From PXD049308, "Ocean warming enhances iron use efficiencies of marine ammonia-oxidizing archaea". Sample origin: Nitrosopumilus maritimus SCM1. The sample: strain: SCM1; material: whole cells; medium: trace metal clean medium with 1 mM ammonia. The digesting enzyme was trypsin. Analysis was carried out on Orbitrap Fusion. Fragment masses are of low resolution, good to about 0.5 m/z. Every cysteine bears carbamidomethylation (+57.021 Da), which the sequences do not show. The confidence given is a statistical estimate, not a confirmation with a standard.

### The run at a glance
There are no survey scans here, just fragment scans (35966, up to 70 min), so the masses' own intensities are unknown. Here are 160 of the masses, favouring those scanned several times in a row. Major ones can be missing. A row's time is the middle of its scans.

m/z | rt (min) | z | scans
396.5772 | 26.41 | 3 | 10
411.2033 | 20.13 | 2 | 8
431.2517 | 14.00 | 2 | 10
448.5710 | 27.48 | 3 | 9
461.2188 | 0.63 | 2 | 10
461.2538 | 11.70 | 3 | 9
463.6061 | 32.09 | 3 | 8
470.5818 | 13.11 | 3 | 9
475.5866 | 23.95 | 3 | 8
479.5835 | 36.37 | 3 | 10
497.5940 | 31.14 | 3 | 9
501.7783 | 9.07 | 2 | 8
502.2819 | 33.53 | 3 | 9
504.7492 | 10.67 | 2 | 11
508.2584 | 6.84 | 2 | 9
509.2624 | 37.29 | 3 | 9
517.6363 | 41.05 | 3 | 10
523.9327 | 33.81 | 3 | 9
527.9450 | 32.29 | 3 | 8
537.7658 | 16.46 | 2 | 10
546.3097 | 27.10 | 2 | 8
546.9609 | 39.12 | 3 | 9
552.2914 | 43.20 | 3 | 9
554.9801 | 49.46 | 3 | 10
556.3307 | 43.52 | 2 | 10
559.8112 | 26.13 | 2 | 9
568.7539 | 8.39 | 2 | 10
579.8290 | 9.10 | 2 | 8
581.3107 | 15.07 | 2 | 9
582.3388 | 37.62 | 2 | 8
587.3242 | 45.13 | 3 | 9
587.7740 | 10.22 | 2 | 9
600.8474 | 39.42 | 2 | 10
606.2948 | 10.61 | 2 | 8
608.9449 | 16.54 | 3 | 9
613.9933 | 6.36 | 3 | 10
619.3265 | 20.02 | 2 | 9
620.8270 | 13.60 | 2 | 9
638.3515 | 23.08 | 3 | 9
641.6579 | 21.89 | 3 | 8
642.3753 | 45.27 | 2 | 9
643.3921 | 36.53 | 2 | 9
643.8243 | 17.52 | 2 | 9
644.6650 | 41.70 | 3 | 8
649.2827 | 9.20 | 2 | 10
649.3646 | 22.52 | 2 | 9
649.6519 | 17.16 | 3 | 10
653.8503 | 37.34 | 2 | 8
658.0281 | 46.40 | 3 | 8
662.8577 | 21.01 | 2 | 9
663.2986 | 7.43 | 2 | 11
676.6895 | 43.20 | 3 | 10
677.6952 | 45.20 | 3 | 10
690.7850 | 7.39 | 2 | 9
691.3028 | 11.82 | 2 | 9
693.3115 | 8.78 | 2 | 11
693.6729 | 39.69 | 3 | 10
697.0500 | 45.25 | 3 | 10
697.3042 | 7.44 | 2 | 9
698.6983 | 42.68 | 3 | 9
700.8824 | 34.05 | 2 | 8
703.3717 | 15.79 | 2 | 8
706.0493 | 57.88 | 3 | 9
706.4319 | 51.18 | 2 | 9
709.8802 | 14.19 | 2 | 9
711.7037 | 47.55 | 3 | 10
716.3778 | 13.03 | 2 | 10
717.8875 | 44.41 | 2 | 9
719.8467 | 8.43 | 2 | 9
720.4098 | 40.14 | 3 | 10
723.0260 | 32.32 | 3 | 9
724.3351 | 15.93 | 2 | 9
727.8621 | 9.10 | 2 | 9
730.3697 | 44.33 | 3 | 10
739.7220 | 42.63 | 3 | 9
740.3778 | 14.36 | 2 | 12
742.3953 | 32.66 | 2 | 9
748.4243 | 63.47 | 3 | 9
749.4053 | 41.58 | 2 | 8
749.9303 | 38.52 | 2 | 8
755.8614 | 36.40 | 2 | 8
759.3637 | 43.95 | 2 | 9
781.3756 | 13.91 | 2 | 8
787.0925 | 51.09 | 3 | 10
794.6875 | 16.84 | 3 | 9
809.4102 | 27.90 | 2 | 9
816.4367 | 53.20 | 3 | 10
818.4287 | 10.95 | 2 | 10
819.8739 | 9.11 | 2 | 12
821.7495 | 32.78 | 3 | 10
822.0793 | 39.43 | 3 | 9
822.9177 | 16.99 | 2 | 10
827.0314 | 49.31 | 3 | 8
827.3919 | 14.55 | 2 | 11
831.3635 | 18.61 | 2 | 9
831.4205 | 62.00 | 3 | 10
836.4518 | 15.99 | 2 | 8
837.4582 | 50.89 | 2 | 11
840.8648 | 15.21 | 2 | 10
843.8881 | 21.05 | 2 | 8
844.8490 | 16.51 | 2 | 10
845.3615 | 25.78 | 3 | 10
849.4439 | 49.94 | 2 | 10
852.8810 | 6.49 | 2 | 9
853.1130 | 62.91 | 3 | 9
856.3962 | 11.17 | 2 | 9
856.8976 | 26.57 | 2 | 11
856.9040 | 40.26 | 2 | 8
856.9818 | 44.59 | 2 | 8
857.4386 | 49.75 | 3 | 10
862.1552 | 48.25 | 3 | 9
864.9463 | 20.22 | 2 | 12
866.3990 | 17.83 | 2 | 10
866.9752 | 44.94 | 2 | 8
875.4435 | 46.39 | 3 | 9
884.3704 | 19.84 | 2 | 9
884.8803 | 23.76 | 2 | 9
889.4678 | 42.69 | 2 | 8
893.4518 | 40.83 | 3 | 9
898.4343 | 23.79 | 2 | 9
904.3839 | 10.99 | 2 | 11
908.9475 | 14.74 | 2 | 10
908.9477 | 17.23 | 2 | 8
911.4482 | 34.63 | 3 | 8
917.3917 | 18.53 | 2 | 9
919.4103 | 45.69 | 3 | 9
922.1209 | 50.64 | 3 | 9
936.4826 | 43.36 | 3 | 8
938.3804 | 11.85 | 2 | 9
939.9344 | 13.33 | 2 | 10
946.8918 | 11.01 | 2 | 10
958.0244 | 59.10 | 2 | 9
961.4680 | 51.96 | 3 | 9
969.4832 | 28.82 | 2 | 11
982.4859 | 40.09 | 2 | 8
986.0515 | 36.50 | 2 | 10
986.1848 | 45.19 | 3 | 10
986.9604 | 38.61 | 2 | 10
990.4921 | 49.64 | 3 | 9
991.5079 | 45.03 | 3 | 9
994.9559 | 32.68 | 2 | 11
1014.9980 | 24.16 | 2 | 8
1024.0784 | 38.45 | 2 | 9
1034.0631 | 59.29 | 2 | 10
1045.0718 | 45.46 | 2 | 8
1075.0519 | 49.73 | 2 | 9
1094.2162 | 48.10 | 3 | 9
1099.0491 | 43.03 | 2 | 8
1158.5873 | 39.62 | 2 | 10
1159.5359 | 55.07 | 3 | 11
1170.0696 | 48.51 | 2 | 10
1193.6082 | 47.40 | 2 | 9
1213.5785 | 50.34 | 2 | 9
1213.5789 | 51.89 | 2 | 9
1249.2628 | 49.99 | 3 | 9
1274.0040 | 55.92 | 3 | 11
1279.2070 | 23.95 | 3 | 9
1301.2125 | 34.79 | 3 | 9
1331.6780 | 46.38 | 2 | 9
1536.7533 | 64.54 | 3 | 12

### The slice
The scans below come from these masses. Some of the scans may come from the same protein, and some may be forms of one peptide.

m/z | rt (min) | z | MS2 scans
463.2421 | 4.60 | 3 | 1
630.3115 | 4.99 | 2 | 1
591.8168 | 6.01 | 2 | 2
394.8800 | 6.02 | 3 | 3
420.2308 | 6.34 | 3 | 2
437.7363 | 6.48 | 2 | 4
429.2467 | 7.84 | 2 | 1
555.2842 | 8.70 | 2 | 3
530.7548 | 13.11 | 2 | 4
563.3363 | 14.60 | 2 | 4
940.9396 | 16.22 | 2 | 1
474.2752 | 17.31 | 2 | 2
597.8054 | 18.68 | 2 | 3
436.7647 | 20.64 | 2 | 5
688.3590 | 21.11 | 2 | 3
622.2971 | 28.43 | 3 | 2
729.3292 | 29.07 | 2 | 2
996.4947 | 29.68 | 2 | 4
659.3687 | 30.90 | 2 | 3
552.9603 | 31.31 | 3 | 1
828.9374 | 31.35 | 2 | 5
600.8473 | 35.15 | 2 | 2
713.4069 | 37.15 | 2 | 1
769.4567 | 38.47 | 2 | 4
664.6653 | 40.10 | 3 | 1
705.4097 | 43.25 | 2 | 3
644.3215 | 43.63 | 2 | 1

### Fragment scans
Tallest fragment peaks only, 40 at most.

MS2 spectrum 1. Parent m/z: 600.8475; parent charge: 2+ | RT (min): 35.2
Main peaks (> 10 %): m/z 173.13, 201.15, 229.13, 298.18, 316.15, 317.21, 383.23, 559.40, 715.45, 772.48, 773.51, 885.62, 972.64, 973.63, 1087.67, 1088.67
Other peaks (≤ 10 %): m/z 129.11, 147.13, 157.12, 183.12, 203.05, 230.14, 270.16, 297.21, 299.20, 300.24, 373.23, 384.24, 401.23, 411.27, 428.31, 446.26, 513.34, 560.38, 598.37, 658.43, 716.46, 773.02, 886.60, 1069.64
Possible identities:
#1 IDSLGGVIEGLK [confident]
Protein: Chemotaxis protein (Nmar_0445, A9A5E2)
Peak assignments: y1-H2O at 129.11 | y1 at 147.13 | a2 at 201.15 | b2 at 229.13 | b3-H2O at 298.18 | b3 at 316.15 | y3 at 317.21 | a4 at 401.23 | b4-H2O at 411.27 | y4-H2O at 428.31 | y4 at 446.26 | y5 at 559.40 | y5 isotope at 560.38 | y6 at 658.43 | y7 at 715.45 | y7 isotope at 716.46 | y8 at 772.48 | y9 at 885.62 | y9 isotope at 886.60 | y10 at 972.64 | y10 isotope at 973.63 | y11-H2O at 1069.64 | y11 at 1087.67 | y11 isotope at 1088.67

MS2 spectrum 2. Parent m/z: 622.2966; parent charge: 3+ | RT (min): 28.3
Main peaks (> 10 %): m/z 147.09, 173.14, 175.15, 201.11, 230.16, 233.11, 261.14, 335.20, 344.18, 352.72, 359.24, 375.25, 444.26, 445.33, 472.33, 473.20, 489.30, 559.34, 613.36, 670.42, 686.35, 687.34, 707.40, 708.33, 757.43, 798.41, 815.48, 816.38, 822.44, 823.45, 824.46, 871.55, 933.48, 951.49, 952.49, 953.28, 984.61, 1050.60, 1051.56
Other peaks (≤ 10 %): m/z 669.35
Possible identities:
#1 TQEISQQVEDSMNSIR [confident]
Protein: Chemotaxis protein (Nmar_0445, A9A5E2)
Peak assignments: y1 at 175.15 | b2 at 230.16 | b3 at 359.24 | y3 at 375.25 | b4 at 472.33 | b4 isotope at 473.20 | y4 at 489.30 | b5 at 559.34 | b6-H2O at 669.35 | b6-NH3 at 670.42 | b6 at 687.34 | y6 at 707.40 | y6 isotope at 708.33 | b7-NH3 at 798.41 | b7 at 815.48 | b7 isotope at 816.38 | y7 at 822.44 | y7 isotope at 823.45 | y8-H2O at 933.48 | y8 at 951.49 | y8 isotope at 952.49 | y9 at 1050.60 | y9 isotope at 1051.56

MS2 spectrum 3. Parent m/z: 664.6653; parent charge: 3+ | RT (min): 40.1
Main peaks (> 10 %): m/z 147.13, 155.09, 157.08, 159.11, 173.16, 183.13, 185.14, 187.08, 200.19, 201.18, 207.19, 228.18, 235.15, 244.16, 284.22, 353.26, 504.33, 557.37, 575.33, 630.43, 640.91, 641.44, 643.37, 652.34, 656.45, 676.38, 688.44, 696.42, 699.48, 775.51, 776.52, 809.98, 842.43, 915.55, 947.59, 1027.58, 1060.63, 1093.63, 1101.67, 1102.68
Possible identities:
#1 ITDGVSDSSNLNSELEAIK [possible]
Protein: Chemotaxis protein (Nmar_0445, A9A5E2), if the peptide is right
Peak assignments: y1 at 147.13 | b7 at 688.44 | b8 at 775.51 | b8 isotope at 776.52

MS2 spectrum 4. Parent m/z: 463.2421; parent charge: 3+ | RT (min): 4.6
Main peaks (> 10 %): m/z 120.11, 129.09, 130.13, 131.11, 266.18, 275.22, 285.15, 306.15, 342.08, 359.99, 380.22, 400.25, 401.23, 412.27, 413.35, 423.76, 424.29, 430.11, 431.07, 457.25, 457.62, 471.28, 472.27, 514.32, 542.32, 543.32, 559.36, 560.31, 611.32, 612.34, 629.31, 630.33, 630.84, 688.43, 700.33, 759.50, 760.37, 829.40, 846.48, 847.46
Possible identities:
#1 RQDAASAEFHKK [confident]
Protein: Chemotaxis protein (Nmar_0445, A9A5E2)
Peak assignments: imm F at 120.11 | a1 or y1-H2O at 129.09 | y2 at 275.22 | b2 at 285.15 | b6-H2O^2 at 306.15 | y6^2 at 380.22 | b3 at 400.25 | b3 isotope at 401.23 | y3 at 412.27 | y7^2 at 423.76 | precursor-H2O^3 at 457.25 | b4 at 471.28 | b4 isotope at 472.27 | a5 at 514.32 | b5 at 542.32 | b5 isotope at 543.32 | y4 at 559.36 | y4 isotope at 560.31 | b6-H2O at 611.32 | b6-H2O isotope at 612.34 | b6 at 629.31 | b6 isotope at 630.33 | y5 at 688.43 | b7 at 700.33 | y6 at 759.50 | b8 at 829.40 | y7 at 846.48 | y7 isotope at 847.46

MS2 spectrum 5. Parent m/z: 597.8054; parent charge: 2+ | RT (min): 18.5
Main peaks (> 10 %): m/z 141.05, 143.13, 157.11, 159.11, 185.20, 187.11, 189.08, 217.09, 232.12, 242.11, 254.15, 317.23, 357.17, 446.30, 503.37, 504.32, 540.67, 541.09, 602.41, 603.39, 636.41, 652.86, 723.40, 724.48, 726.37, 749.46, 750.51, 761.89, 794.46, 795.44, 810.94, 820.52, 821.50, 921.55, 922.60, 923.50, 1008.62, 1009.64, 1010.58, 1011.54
Possible identities:
#1 ADSTAFVGEGLK [confident]
Protein: Chemotaxis protein (Nmar_0445, A9A5E2)
Peak assignments: a2 at 159.11 | b2 at 187.11 | y3 at 317.23 | b4-H2O at 357.17 | y4 or b5 at 446.30 | y5 at 503.37 | y5 isotope at 504.32 | y6 at 602.41 | y6 isotope at 603.39 | y7 at 749.46 | y7 isotope at 750.51 | y8 at 820.52 | y8 isotope at 821.50 | y9 at 921.55 | y9 isotope at 922.60 | y10 at 1008.62 | y10 isotope at 1009.64

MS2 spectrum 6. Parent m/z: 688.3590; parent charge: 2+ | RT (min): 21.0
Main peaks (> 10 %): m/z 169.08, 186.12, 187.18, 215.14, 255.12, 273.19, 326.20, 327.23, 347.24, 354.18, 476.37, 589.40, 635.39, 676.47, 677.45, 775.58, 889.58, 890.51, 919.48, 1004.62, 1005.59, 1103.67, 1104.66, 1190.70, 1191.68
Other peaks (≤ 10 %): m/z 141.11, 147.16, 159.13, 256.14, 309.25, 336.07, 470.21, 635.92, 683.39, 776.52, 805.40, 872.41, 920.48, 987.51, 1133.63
Possible identities:
#1 ANSVDNVSLESIK [confident]
Protein: Chemotaxis protein (Nmar_0445, A9A5E2)
Peak assignments: y1 at 147.16 | b2-NH3 at 169.08 | b2 at 186.12 | b3-H2O at 255.12 | b3 at 273.19 | y3 at 347.24 | b4-H2O at 354.18 | b5-NH3 at 470.21 | y4 at 476.37 | y5 at 589.40 | y6 at 676.47 | y6 isotope at 677.45 | b7-NH3 at 683.39 | y7 at 775.58 | y7 isotope at 776.52 | y8 at 889.58 | y8 isotope at 890.51 | y9-NH3 at 987.51 | y9 at 1004.62 | y9 isotope at 1005.59 | y10 at 1103.67 | y10 isotope at 1104.66 | y11 at 1190.70 | y11 isotope at 1191.68

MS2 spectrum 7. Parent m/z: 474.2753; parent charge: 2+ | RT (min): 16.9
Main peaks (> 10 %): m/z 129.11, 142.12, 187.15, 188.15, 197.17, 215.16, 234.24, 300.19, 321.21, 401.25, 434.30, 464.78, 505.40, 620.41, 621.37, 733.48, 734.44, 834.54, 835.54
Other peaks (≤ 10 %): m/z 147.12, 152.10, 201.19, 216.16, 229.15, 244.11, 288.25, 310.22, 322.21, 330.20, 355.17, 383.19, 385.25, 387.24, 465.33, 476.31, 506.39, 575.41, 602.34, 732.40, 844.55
Possible identities:
#1 ITIDAISSK [confident]
Protein: Chemotaxis protein (Nmar_0445, A9A5E2)
Peak assignments: y1-H2O at 129.11 | y1 at 147.12 | a2 at 187.15 | b2-H2O at 197.17 | b2 at 215.16 | y2 at 234.24 | a3 at 300.19 | b3-H2O at 310.22 | y3 at 321.21 | y4 at 434.30 | precursor-H2O^2 at 465.33 | y5 at 505.40 | y5 isotope at 506.39 | y6-H2O at 602.34 | y6 at 620.41 | y6 isotope at 621.37 | y7 at 733.48 | y7 isotope at 734.44 | y8 at 834.54 | y8 isotope at 835.54

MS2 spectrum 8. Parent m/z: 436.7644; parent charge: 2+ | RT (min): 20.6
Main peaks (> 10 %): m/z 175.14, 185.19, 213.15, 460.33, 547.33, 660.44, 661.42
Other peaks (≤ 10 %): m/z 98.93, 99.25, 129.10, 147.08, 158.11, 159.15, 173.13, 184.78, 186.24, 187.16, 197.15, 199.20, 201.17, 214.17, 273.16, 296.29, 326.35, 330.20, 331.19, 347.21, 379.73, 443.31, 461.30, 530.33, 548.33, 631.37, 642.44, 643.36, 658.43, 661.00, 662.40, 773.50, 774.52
Possible identities:
#1 VILSLGDR [confident]
Protein: Small ribosomal subunit protein eS4 (rps4e, A9A5I3)
Peak assignments: y1-NH3 at 158.11 | y1 at 175.14 | a2 at 185.19 | b2 at 213.15 | y2-NH3 at 273.16 | y3-NH3 at 330.20 | y3 at 347.21 | y4-NH3 at 443.31 | y4 at 460.33 | y4 isotope at 461.30 | y5 at 547.33 | y5 isotope at 548.33 | y6-H2O at 642.44 | y6 at 660.44 | y7 at 773.50 | y7 isotope at 774.52

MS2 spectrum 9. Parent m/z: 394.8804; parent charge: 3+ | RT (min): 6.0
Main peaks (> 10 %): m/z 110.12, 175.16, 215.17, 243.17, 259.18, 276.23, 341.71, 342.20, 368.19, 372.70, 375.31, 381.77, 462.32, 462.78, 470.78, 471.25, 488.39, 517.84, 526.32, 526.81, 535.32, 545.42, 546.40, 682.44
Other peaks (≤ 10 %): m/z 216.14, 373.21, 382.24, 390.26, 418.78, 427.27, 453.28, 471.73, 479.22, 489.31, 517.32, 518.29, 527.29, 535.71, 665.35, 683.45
Possible identities:
#1 LESGNHGLVTR [confident]
Protein: Small ribosomal subunit protein eS4 (rps4e, A9A5I3)
Peak assignments: imm H at 110.12 | y1 at 175.16 | a2 at 215.17 | b2 at 243.17 | y2-NH3 at 259.18 | y2 at 276.23 | y6^2 at 341.71 | y3 at 375.31 | y8^2 at 427.27 | y9^2 at 470.78 | y4 at 488.39 | y4 isotope at 489.31 | y10-H2O^2 at 526.32 | y10^2 at 535.32 | y5 at 545.42 | y5 isotope at 546.40 | y6-NH3 at 665.35 | y6 at 682.44 | y6 isotope at 683.45

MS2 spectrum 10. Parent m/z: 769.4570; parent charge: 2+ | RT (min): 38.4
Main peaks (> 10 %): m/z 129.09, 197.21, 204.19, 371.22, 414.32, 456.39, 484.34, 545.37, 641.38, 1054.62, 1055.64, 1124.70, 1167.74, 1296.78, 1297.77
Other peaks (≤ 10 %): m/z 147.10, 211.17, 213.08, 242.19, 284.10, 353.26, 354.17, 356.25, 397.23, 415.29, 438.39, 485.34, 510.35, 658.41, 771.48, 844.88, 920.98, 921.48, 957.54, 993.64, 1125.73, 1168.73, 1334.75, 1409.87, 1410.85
Possible identities:
#1 KIEIPADIIMPIGK [confident]
Protein: Small ribosomal subunit protein eS4 (rps4e, A9A5I3)
Peak assignments: y1-H2O at 129.09 | y1 at 147.10 | y2 at 204.19 | b2 at 242.19 | b3-H2O at 353.26 | b3 at 371.22 | y4-NH3 at 397.23 | y4 at 414.32 | y4 isotope at 415.29 | a4 at 456.39 | b4 at 484.34 | b4 isotope at 485.34 | y5 at 545.37 | y6-NH3 at 641.38 | y6 at 658.41 | y7 at 771.48 | y9 at 957.54 | b9 at 993.64 | y10 at 1054.62 | y10 isotope at 1055.64 | b10 at 1124.70 | b10 isotope at 1125.73 | y11 at 1167.74 | y11 isotope at 1168.73 | y12 at 1296.78 | y12 isotope at 1297.77 | b12 at 1334.75 | y13 at 1409.87 | y13 isotope at 1410.85

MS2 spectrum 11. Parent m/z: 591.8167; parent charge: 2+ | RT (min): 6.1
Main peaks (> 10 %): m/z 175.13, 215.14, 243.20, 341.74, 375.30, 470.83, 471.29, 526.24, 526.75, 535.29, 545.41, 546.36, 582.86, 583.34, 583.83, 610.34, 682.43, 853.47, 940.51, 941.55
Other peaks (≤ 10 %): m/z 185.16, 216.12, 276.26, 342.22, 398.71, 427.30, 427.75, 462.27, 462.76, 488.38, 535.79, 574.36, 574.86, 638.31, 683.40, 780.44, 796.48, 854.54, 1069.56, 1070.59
Same neutral mass as scan 9, in a different charge state and at about the same time. Shared peaks include scan 9's y3, y4, y5, y6, y6^2, y8^2, y9^2 and y10^2.
Possible identities:
#1 LESGNHGLVTR [confident]
Protein: Small ribosomal subunit protein eS4 (rps4e, A9A5I3)
Peak assignments: y1 at 175.13 | a2 at 215.14 | b2 at 243.20 | y2 at 276.26 | y6^2 at 341.74 | y3 at 375.30 | y7^2 at 398.71 | y8^2 at 427.30 | y9^2 at 470.83 | y4 at 488.38 | y10-H2O^2 at 526.24 | y10^2 at 535.29 | y5 at 545.41 | y5 isotope at 546.36 | precursor-H2O^2 at 582.86 | a6 at 610.34 | b6 at 638.31 | y6 at 682.43 | y6 isotope at 683.40 | a8 at 780.44 | y7 at 796.48 | y8 at 853.47 | y8 isotope at 854.54 | y9 at 940.51 | y9 isotope at 941.55 | y10 at 1069.56 | y10 isotope at 1070.59

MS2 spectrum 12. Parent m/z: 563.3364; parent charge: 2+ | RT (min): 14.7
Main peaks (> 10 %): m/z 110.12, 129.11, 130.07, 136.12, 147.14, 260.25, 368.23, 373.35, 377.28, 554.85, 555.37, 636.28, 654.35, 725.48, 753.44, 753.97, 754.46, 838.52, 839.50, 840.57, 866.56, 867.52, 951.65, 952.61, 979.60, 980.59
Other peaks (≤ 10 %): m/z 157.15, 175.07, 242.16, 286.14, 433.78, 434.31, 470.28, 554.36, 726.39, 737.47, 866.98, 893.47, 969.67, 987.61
Possible identities:
#1 REPSPSVLLK [confident]
Protein: Chemotaxis protein (Nmar_0445, A9A5E2)
Peak assignments: a1 at 129.11 | y1 at 147.14 | y2-H2O at 242.16 | y2 at 260.25 | b2 at 286.14 | y3 at 373.35 | b7^2 at 377.28 | b8^2 at 433.78 | b4 at 470.28 | precursor-H2O^2 at 554.36 | b6-H2O at 636.28 | b6 at 654.35 | y7-H2O or a7 at 725.48 | b7 at 753.44 | a8 at 838.52 | y8 at 840.57 | b8 at 866.56 | a9 or y9-H2O at 951.65 | y9 at 969.67 | b9 at 979.60 | b9 isotope at 980.59

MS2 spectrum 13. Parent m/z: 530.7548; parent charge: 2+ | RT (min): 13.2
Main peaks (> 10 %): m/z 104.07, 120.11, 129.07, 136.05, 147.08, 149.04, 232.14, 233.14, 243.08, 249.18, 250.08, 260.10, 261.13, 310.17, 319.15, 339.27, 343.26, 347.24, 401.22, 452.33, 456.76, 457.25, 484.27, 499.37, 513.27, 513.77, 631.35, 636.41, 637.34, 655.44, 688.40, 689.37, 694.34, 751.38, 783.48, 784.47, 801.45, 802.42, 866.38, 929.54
Possible identities:
#1 MQIGFHDGR [confident]
Protein: Small ribosomal subunit protein eS4 (rps4e, A9A5I3)
Peak assignments: imm F at 120.11 | y2 or a2 at 232.14 | b2-NH3 at 243.08 | b2 at 260.10 | y3 at 347.24 | y7^2 at 401.22 | y4 at 484.27 | y5 at 631.35 | y6 at 688.40 | y6 isotope at 689.37 | y7 at 801.45 | y7 isotope at 802.42 | y8 at 929.54

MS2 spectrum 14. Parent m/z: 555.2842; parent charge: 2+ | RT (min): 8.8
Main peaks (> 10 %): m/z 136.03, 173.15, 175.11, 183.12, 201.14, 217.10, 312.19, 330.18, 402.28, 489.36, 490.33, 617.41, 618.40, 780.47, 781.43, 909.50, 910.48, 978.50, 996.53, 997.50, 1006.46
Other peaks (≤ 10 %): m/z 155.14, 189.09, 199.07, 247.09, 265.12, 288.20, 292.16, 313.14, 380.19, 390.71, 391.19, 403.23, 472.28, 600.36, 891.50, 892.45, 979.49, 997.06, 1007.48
Possible identities:
#1 LSEYQSNIR [confident]
Protein: Chemotaxis protein (Nmar_0445, A9A5E2)
Peak assignments: imm Y at 136.03 | a2 at 173.15 | y1 at 175.11 | b2-H2O at 183.12 | b2 at 201.14 | y2 at 288.20 | b3-H2O at 312.19 | b3 at 330.18 | y6^2 at 390.71 | y3 at 402.28 | y4-NH3 at 472.28 | y4 at 489.36 | y4 isotope at 490.33 | y5-NH3 at 600.36 | y5 at 617.41 | y5 isotope at 618.40 | y6 at 780.47 | y6 isotope at 781.43 | y7-H2O at 891.50 | y7 at 909.50 | y7 isotope at 910.48 | y8-H2O at 978.50 | y8 at 996.53

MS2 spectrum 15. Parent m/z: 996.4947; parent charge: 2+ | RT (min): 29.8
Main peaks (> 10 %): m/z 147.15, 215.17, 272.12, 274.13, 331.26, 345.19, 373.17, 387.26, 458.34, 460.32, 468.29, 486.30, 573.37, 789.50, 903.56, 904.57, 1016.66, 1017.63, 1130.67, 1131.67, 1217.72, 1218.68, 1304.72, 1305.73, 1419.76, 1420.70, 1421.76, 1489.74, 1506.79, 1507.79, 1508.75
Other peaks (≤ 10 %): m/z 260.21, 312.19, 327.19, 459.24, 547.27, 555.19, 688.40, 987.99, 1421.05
Possible identities:
#1 ITDGVSDSSNLNSELEAIK [confident]
Protein: Chemotaxis protein (Nmar_0445, A9A5E2)
Peak assignments: y1 at 147.15 | b2 at 215.17 | y2 at 260.21 | b3-H2O at 312.19 | y3 at 331.26 | b4 at 387.26 | a5 at 458.34 | y4 at 460.32 | b5-H2O at 468.29 | b5 at 486.30 | b6-H2O at 555.19 | b6 or y5 at 573.37 | b7 at 688.40 | y7 at 789.50 | y8 at 903.56 | y8 isotope at 904.57 | y9 at 1016.66 | y9 isotope at 1017.63 | y10 at 1130.67 | y11 at 1217.72 | y11 isotope at 1218.68 | y12 at 1304.72 | y12 isotope at 1305.73 | y13 at 1419.76 | y13 isotope at 1420.70 | y14-NH3 at 1489.74 | y14 at 1506.79

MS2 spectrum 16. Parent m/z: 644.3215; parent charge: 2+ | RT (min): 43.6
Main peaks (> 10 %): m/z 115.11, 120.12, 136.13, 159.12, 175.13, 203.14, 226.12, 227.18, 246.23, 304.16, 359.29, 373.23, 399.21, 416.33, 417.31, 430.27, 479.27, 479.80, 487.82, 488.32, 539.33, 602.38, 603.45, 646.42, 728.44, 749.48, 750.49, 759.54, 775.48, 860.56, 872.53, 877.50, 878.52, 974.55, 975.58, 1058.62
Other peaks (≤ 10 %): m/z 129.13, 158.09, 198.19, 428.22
Possible identities:
#1 [Gln->pyro-Glu]-QMAPQFWGIAR [confident]
Protein: Small ribosomal subunit protein eS4 (rps4e, A9A5I3)
Peak assignments: imm F at 120.12 | y1-NH3 at 158.09 | imm W at 159.12 | y1 at 175.13 | b2-NH3 at 226.12 | y2 at 246.23 | y3 at 359.29 | y4-NH3 at 399.21 | y4 at 416.33 | y4 isotope at 417.31 | y8^2 at 487.82 | b5 at 539.33 | y5 at 602.38 | y5 isotope at 603.45 | y6 at 749.48 | y6 isotope at 750.49 | y7-NH3 at 860.56 | b7 at 872.53 | y7 at 877.50 | y7 isotope at 878.52 | y8 at 974.55 | y8 isotope at 975.58

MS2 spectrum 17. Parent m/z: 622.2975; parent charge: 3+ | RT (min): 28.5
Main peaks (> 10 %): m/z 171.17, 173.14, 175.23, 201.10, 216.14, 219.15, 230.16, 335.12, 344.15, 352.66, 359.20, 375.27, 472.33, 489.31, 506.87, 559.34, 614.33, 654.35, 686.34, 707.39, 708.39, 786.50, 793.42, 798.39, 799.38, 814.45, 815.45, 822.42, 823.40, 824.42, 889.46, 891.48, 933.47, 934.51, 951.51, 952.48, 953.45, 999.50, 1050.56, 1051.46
The same precursor as scan 2 and at about the same time. Shared peaks include that scan's b7, y1, y3, y4, y6, y7, y8 and y9.
Possible identities:
#1 TQEISQQVEDSMNSIR [confident]
Protein: Chemotaxis protein (Nmar_0445, A9A5E2)
Peak assignments: y1 at 175.23 | b2 at 230.16 | b3 at 359.20 | y3 at 375.27 | b4 at 472.33 | y4 at 489.31 | b5 at 559.34 | b11-H2O^2 at 614.33 | y6 at 707.39 | y6 isotope at 708.39 | b7-NH3 at 798.39 | b7 at 815.45 | y7 at 822.42 | y7 isotope at 823.40 | y8-H2O at 933.47 | y8 at 951.51 | y8 isotope at 952.48 | y9 at 1050.56 | y9 isotope at 1051.46

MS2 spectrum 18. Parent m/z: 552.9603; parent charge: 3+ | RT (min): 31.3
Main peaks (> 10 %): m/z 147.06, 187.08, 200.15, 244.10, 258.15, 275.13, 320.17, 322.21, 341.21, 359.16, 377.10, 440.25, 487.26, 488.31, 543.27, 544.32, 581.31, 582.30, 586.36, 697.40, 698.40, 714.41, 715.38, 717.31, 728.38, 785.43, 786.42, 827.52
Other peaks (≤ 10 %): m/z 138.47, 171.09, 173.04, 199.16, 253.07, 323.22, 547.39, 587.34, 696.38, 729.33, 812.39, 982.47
Possible identities:
#1 VSVGDVCLIQVPDQK [confident]
Protein: Small ribosomal subunit protein eS4 (rps4e, A9A5I3)
Peak assignments: y2^2 at 138.47 | y1 at 147.06 | b2 at 187.08 | y4^2 at 244.10 | a3 or y2-NH3 at 258.15 | y2 at 275.13 | b7^2 at 359.16 | b5-H2O at 440.25 | y4 at 487.26 | y4 isotope at 488.31 | y5 at 586.36 | y5 isotope at 587.34 | y6-H2O at 696.38 | y6-NH3 at 697.40 | y6-NH3 isotope at 698.40 | y6 at 714.41 | y6 isotope at 715.38 | b7 at 717.31 | b8-H2O at 812.39 | y7 at 827.52

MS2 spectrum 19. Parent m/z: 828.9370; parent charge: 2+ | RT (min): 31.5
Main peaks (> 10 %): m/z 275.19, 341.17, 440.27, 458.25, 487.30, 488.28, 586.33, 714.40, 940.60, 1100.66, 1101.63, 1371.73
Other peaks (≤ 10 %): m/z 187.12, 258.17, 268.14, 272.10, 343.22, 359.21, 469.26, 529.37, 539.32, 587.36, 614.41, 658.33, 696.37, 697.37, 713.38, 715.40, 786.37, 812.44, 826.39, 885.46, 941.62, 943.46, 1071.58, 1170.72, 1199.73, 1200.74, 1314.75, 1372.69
Same neutral mass as scan 18, in a different charge state and at about the same time. Shared peaks include that scan's b2, y2, y4, y5 and y6.
Possible identities:
#1 VSVGDVCLIQVPDQK [confident]
Protein: Small ribosomal subunit protein eS4 (rps4e, A9A5I3)
Peak assignments: b2 at 187.12 | b3-H2O at 268.14 | y2 at 275.19 | b4 at 343.22 | b5-H2O at 440.27 | b5 at 458.25 | y4-H2O at 469.26 | y4 at 487.30 | y4 isotope at 488.28 | a6 at 529.37 | b6-H2O at 539.32 | y5 at 586.33 | y5 isotope at 587.36 | y11^2 at 658.33 | y6-H2O at 696.37 | y6-NH3 at 697.37 | y6 at 714.40 | y6 isotope at 715.40 | b8-H2O at 812.44 | y8 at 940.60 | y8 isotope at 941.62 | b9 at 943.46 | b10 at 1071.58 | y9 at 1100.66 | y9 isotope at 1101.63 | b11 at 1170.72 | y10 at 1199.73 | y10 isotope at 1200.74 | y11 at 1314.75 | y12 at 1371.73 | y12 isotope at 1372.69

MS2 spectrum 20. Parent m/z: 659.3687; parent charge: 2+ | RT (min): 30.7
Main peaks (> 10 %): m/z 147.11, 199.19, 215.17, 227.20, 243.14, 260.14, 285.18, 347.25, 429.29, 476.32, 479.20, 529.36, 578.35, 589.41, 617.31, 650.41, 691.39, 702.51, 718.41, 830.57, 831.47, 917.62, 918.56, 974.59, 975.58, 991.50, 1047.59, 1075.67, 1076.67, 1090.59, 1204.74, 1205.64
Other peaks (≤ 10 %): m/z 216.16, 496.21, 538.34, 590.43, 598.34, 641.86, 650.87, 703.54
Possible identities:
#1 LETGSQIIESLK [confident]
Protein: Chemotaxis protein (Nmar_0445, A9A5E2)
Peak assignments: y1 at 147.11 | a2 at 215.17 | b2 at 243.14 | y2 at 260.14 | y3 at 347.25 | y4 at 476.32 | y10-H2O^2 at 529.36 | y10^2 at 538.34 | y5 at 589.41 | y5 isotope at 590.43 | b6-H2O at 598.34 | precursor-H2O^2 at 650.41 | y6 at 702.51 | y6 isotope at 703.54 | y7 at 830.57 | y8 at 917.62 | y9 at 974.59 | y9 isotope at 975.58 | y10 at 1075.67 | y10 isotope at 1076.67 | y11 at 1204.74 | y11 isotope at 1205.64

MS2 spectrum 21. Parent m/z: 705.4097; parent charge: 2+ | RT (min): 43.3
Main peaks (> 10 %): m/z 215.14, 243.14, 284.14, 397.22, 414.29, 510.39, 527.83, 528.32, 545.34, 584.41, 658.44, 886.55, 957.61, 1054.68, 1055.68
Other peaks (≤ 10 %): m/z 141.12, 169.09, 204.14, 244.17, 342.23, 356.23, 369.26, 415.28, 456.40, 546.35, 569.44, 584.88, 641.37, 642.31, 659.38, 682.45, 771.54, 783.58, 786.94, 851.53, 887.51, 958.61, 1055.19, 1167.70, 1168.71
Compared with scan 10, this peptide measures about 128.09 Da lighter. The peaks in common include scan 10's y2, y4, y5, y6, y7, y9, y10 and y11. Shifted by that mass: scan 10's b3 to 243.14 (b2 here), b4 to 356.23 (b3 here).
Possible identities:
#1 IEIPADIIMPIGK [confident]
Protein: Small ribosomal subunit protein eS4 (rps4e, A9A5I3)
Peak assignments: y2 at 204.14 | a2 at 215.14 | b2 at 243.14 | b3 at 356.23 | y4-NH3 at 397.22 | y4 at 414.29 | y4 isotope at 415.28 | y10^2 at 527.83 | y5 at 545.34 | y5 isotope at 546.35 | y11^2 at 584.41 | y6-NH3 at 641.37 | y6-NH3 isotope at 642.31 | y6 at 658.44 | y6 isotope at 659.38 | y7 at 771.54 | y8 at 886.55 | y8 isotope at 887.51 | y9 at 957.61 | y9 isotope at 958.61 | y10 at 1054.68 | y11 at 1167.70 | y11 isotope at 1168.71

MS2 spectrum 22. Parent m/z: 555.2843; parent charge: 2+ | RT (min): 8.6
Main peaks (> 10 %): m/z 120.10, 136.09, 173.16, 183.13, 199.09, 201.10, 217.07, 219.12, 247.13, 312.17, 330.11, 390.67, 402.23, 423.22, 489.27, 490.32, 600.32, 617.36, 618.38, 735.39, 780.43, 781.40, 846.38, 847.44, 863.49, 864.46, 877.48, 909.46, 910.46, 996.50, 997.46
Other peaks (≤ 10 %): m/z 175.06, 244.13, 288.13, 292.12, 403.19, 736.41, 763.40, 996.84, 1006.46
Same precursor as scan 14 and at about the same time. Recurring here: that scan's y2, y3, y4, y5, y6, y6^2, y7 and y8.
Possible identities:
#1 LSEYQSNIR [confident]
Protein: Chemotaxis protein (Nmar_0445, A9A5E2)
Peak assignments: imm Y at 136.09 | a2 at 173.16 | y1 at 175.06 | b2-H2O at 183.13 | b2 at 201.10 | y2 at 288.13 | b3-H2O at 312.17 | b3 at 330.11 | y6^2 at 390.67 | y3 at 402.23 | y4 at 489.27 | y4 isotope at 490.32 | y5-NH3 at 600.32 | y5 at 617.36 | y5 isotope at 618.38 | y6-NH3 at 763.40 | y6 at 780.43 | y6 isotope at 781.40 | y7 at 909.46 | y7 isotope at 910.46 | y8 at 996.50

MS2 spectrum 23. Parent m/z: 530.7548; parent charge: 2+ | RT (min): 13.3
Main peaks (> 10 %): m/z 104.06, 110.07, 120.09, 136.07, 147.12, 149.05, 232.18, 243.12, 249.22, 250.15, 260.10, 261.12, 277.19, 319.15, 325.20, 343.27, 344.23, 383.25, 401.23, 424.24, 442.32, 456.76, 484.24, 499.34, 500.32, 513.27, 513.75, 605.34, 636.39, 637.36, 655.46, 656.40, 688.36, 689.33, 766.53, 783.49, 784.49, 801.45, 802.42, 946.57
Same precursor as scan 13 and at about the same time. Shared peaks include scan 13's b2, y4, y6, y7 and y7^2.
Possible identities:
#1 MQIGFHDGR [confident]
Protein: Small ribosomal subunit protein eS4 (rps4e, A9A5I3)
Peak assignments: imm H at 110.07 | imm F at 120.09 | y2 or a2 at 232.18 | b2-NH3 at 243.12 | b2 at 260.10 | y7^2 at 401.23 | y4 at 484.24 | y6 at 688.36 | y6 isotope at 689.33 | y7 at 801.45 | y7 isotope at 802.42

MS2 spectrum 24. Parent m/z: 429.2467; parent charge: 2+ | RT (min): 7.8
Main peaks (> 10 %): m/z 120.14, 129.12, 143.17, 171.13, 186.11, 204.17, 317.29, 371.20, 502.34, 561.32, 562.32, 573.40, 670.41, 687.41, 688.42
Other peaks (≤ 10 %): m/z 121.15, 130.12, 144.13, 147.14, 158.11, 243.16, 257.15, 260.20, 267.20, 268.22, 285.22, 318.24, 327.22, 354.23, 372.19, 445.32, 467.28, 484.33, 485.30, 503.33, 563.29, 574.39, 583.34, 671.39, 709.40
Possible identities:
#1 GINAGQIGK [confident]
Protein: Small ribosomal subunit protein eS4 (rps4e, A9A5I3)
Peak assignments: y1-H2O at 129.12 | a2 at 143.17 | y1 at 147.14 | b2 at 171.13 | y2-H2O at 186.11 | y2 at 204.17 | a3 at 257.15 | b3-H2O at 267.20 | b3 at 285.22 | y3 at 317.29 | y4 at 445.32 | y5-H2O at 484.33 | y5 at 502.34 | y5 isotope at 503.33 | y6 at 573.40 | y6 isotope at 574.39 | y7-NH3 at 670.41 | y7-NH3 isotope at 671.39 | y7 at 687.41 | y7 isotope at 688.42

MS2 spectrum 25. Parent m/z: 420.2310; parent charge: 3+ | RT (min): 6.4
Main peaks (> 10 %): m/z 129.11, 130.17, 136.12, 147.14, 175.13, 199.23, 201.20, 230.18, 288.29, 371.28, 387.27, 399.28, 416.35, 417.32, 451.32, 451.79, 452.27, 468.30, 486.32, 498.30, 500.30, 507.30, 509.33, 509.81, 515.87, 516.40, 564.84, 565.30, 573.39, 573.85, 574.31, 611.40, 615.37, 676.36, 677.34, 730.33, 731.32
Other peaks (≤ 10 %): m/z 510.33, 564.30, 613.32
Possible identities:
#1 IDEVRDDLRK [confident]
Protein: Chemotaxis protein (Nmar_0445, A9A5E2)
Peak assignments: y1-H2O at 129.11 | y1 at 147.14 | a2 at 201.20 | y3-NH3 at 399.28 | y3 at 416.35 | y3 isotope at 417.32 | y7^2 at 451.32 | y8^2 at 515.87 | y9^2 at 573.39 | b5 at 613.32

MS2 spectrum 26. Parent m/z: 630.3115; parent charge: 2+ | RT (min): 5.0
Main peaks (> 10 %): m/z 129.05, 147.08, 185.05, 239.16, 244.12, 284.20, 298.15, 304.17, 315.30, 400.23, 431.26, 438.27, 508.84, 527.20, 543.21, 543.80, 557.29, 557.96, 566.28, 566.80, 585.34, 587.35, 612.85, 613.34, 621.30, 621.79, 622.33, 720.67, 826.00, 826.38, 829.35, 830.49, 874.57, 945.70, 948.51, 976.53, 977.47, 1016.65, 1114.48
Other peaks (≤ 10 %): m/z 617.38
Compared with scan 4, this peptide measures about 128.10 Da lighter. Recurring here: that scan's b3 and b8. Moved by the same mass: scan 4's y2 to 147.08 (y1 here), y3 to 284.20 (y2 here), y4 to 431.26 (y3 here).
Possible identities:
#1 RQDAASAEFHK [confident]
Protein: Chemotaxis protein (Nmar_0445, A9A5E2)
Peak assignments: a1 or y1-H2O at 129.05 | y1 at 147.08 | y2 at 284.20 | b6^2 at 315.30 | b3 at 400.23 | y3 at 431.26 | y4-NH3 or y10-H2O^2 at 543.21 | b10^2 at 557.29 | precursor-H2O^2 at 621.79 | b8 at 829.35 | b8 isotope at 830.49 | a9 at 948.51 | b9 at 976.53 | b9 isotope at 977.47

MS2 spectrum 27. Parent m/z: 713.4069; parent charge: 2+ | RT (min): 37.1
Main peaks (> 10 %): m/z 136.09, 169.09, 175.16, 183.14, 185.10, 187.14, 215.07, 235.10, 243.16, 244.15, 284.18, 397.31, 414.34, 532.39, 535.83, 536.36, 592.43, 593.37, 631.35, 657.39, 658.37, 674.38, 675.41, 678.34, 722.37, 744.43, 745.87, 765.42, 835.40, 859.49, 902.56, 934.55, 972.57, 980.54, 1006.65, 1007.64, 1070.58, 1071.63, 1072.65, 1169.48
Against scan 21, this peptide measures about 15.99 Da heavier. Shared peaks include that scan's b2 and y4. Shifted by that mass, divided by the ion's charge: scan 21's y6 to 674.38, y8 to 902.56, y10 to 1070.58, y10^2 to 535.83, y11^2 to 592.43.
Possible identities:
#1 IEIPADIIM[Oxidation]PIGK [probable]
Protein: Small ribosomal subunit protein eS4 (rps4e, A9A5I3)
Peak assignments: y2-NH3 at 187.14 | a2 at 215.07 | b2 at 243.16 | y4-NH3 at 397.31 | y4 at 414.34 | y10^2 at 535.83 | y11^2 at 592.43 | y6 at 674.38 | y8 at 902.56 | y10 at 1070.58 | y10 isotope at 1071.63

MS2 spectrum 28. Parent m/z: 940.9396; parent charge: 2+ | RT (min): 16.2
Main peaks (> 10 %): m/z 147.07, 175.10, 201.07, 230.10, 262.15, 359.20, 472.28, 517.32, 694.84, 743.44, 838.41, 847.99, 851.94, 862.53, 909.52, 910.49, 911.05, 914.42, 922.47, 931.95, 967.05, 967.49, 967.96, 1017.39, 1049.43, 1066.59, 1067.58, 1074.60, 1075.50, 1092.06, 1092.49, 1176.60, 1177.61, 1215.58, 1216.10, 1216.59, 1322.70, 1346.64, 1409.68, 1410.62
Against scan 17, the neutral mass is about 15.99 Da heavier. The peaks in common include scan 17's b2, b3, b4 and y1. Shifted by that mass: that scan's y7 to 838.41, y8 to 967.49, y9 to 1066.59.
Possible identities:
#1 TQEISQQVEDSM[Oxidation]NSIR [confident]
Protein: Chemotaxis protein (Nmar_0445, A9A5E2)
Peak assignments: y1 at 175.10 | b2 at 230.10 | b3 at 359.20 | b4 at 472.28 | y7 at 838.41 | b8 at 914.42 | precursor-H2O^2 at 931.95 | y8 at 967.49 | y9-NH3 at 1049.43 | y9 at 1066.59 | y9 isotope at 1067.58 | y10-H2O at 1176.60 | y11 at 1322.70 | y12 at 1409.68 | y12 isotope at 1410.62

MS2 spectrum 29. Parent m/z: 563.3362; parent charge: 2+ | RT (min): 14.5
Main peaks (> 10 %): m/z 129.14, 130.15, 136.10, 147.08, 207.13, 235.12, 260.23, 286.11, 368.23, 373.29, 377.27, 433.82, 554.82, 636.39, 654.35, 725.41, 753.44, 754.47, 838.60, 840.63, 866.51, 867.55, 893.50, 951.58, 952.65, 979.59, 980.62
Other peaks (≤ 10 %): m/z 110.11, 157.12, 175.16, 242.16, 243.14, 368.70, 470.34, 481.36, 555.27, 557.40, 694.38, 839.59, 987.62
Same precursor as scan 12 and at about the same time. Shared peaks include that scan's b7^2, b8, b8^2, b9, y1, y2, y3 and y8.
Possible identities:
#1 REPSPSVLLK [confident]
Protein: Chemotaxis protein (Nmar_0445, A9A5E2)
Peak assignments: a1 at 129.14 | y1 at 147.08 | y2-H2O at 242.16 | y2-NH3 at 243.14 | y2 at 260.23 | b2 at 286.11 | y3 at 373.29 | b7^2 at 377.27 | b8^2 at 433.82 | b4 at 470.34 | b9-H2O^2 at 481.36 | b6-H2O at 636.39 | b6 at 654.35 | a7 or y7-H2O at 725.41 | b7 at 753.44 | b7 isotope at 754.47 | y8 at 840.63 | b8 at 866.51 | b8 isotope at 867.55 | a9 or y9-H2O at 951.58 | b9 at 979.59 | b9 isotope at 980.62

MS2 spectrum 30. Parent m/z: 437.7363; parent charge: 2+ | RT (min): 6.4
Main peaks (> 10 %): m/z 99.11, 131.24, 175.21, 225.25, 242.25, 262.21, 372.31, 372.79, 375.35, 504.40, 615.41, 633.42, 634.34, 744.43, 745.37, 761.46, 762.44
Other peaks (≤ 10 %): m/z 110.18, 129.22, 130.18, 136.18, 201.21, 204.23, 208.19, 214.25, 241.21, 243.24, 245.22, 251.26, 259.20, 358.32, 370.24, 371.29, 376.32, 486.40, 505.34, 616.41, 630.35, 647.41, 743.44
Possible identities:
#1 LQEEISR [confident]
Protein: Chemotaxis protein (Nmar_0445, A9A5E2)
Peak assignments: y1 at 175.21 | a2 at 214.25 | b2-NH3 at 225.25 | b2 at 242.25 | y2-NH3 at 245.22 | y2 at 262.21 | y3-NH3 at 358.32 | b3 at 371.29 | y6-H2O^2 at 372.31 | y3 at 375.35 | y3 isotope at 376.32 | y4-H2O at 486.40 | y4 at 504.40 | y4 isotope at 505.34 | y5-H2O at 615.41 | y5 at 633.42 | y5 isotope at 634.34 | y6-H2O at 743.44 | y6-NH3 at 744.43 | y6-NH3 isotope at 745.37 | y6 at 761.46

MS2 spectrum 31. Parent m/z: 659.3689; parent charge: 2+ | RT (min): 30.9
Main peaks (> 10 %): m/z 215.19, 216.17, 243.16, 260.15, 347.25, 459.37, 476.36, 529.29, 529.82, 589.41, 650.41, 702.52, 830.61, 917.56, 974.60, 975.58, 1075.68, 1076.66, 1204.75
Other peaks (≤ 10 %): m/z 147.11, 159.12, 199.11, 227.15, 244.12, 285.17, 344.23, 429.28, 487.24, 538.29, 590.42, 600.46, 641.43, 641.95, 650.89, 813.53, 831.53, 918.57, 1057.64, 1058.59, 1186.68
Same precursor as scan 20 and at about the same time. The peaks in common include that scan's y5, y6, y7, y8, y9, y10, y10^2 and y11.
Possible identities:
#1 LETGSQIIESLK [confident]
Protein: Chemotaxis protein (Nmar_0445, A9A5E2)
Peak assignments: y1 at 147.11 | a2 at 215.19 | b2 at 243.16 | y2 at 260.15 | b3 at 344.23 | y3 at 347.25 | y8^2 or y4-NH3 at 459.37 | y4 at 476.36 | y10^2 at 538.29 | y5 at 589.41 | y5 isotope at 590.42 | precursor-H2O^2 at 650.41 | y6 at 702.52 | y7-NH3 at 813.53 | y7 at 830.61 | y7 isotope at 831.53 | y8 at 917.56 | y8 isotope at 918.57 | y9 at 974.60 | y9 isotope at 975.58 | y10-H2O at 1057.64 | y10 at 1075.68 | y10 isotope at 1076.66 | y11-H2O at 1186.68 | y11 at 1204.75

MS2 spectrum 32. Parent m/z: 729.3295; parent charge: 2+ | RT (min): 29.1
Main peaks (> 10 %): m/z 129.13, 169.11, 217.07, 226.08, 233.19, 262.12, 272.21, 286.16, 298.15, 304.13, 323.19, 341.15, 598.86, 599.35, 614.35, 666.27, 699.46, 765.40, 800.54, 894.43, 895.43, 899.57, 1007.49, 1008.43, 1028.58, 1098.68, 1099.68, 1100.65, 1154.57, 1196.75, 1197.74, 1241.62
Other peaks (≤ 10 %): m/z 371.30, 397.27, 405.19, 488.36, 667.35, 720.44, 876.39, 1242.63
Possible identities:
#1 TDSFLEVGSEMDK [confident]
Protein: Chemotaxis protein (Nmar_0445, A9A5E2)
Peak assignments: y1-H2O at 129.13 | b2 at 217.07 | y2 at 262.12 | b3-H2O at 286.16 | b3 at 304.13 | y6 at 666.27 | y6 isotope at 667.35 | precursor-H2O^2 at 720.44 | y7 at 765.40 | y8-H2O at 876.39 | y8 at 894.43 | y8 isotope at 895.43 | y9 at 1007.49 | y9 isotope at 1008.43 | y10 at 1154.57 | y11 at 1241.62 | y11 isotope at 1242.63

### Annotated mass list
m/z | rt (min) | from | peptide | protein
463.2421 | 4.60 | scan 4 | RQDAASAEFHKK | Chemotaxis protein (A9A5E2)
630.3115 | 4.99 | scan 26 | RQDAASAEFHK | Chemotaxis protein (A9A5E2)
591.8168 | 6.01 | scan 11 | LESGNHGLVTR | rps4e
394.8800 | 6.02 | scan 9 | LESGNHGLVTR | rps4e
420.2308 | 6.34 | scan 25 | IDEVRDDLRK | Chemotaxis protein (A9A5E2)
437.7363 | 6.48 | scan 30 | LQEEISR | Chemotaxis protein (A9A5E2)
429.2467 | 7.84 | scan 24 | GINAGQIGK | rps4e
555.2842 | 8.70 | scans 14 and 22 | LSEYQSNIR | Chemotaxis protein (A9A5E2)
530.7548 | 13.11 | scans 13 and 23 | MQIGFHDGR | rps4e
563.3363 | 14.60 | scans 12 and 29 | REPSPSVLLK | Chemotaxis protein (A9A5E2)
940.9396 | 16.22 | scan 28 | TQEISQQVEDSM[Oxidation]NSIR | Chemotaxis protein (A9A5E2)
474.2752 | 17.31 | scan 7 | ITIDAISSK | Chemotaxis protein (A9A5E2)
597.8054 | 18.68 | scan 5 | ADSTAFVGEGLK | Chemotaxis protein (A9A5E2)
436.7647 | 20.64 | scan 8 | VILSLGDR | rps4e
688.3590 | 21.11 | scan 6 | ANSVDNVSLESIK | Chemotaxis protein (A9A5E2)
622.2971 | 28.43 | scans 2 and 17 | TQEISQQVEDSMNSIR | Chemotaxis protein (A9A5E2)
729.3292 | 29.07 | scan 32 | TDSFLEVGSEMDK | Chemotaxis protein (A9A5E2)
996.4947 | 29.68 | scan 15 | ITDGVSDSSNLNSELEAIK | Chemotaxis protein (A9A5E2)
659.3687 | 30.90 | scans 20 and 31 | LETGSQIIESLK | Chemotaxis protein (A9A5E2)
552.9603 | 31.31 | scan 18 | VSVGDVCLIQVPDQK | rps4e
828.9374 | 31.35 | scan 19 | VSVGDVCLIQVPDQK | rps4e
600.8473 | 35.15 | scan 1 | IDSLGGVIEGLK | Chemotaxis protein (A9A5E2)
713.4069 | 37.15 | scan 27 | IEIPADIIM[Oxidation]PIGK | rps4e
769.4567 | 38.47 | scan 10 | KIEIPADIIMPIGK | rps4e
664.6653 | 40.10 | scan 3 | ITDGVSDSSNLNSELEAIK (only a guess) | Chemotaxis protein (A9A5E2), if the peptide is right
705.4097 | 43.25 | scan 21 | IEIPADIIMPIGK | rps4e
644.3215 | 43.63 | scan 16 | [Gln->pyro-Glu]-QMAPQFWGIAR | rps4e

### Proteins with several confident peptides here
- Scans 1, 2, 4, 5, 6, 7, 12, 14, 15, 17, 20, 22, 25, 26, 28, 29, 30, 31 and 32: 14 peptides of Chemotaxis protein (Nmar_0445, A9A5E2). These scans cover residues 24-33, 121-127, 137-152, 165-174, 179-191, 206-217, 223-250, 254-265, 275-287, 307-318, 351-362 and 394-402 of its 509 residues. Scan 3 may belong here too.
- Scans 8, 9, 10, 11, 13, 16, 18, 19, 21, 23, 24 and 27: 8 peptides of Small ribosomal subunit protein eS4 (rps4e, A9A5I3). These scans cover residues 13-23, 138-146, 154-168, 175-194 and 209-230 of its 238 residues.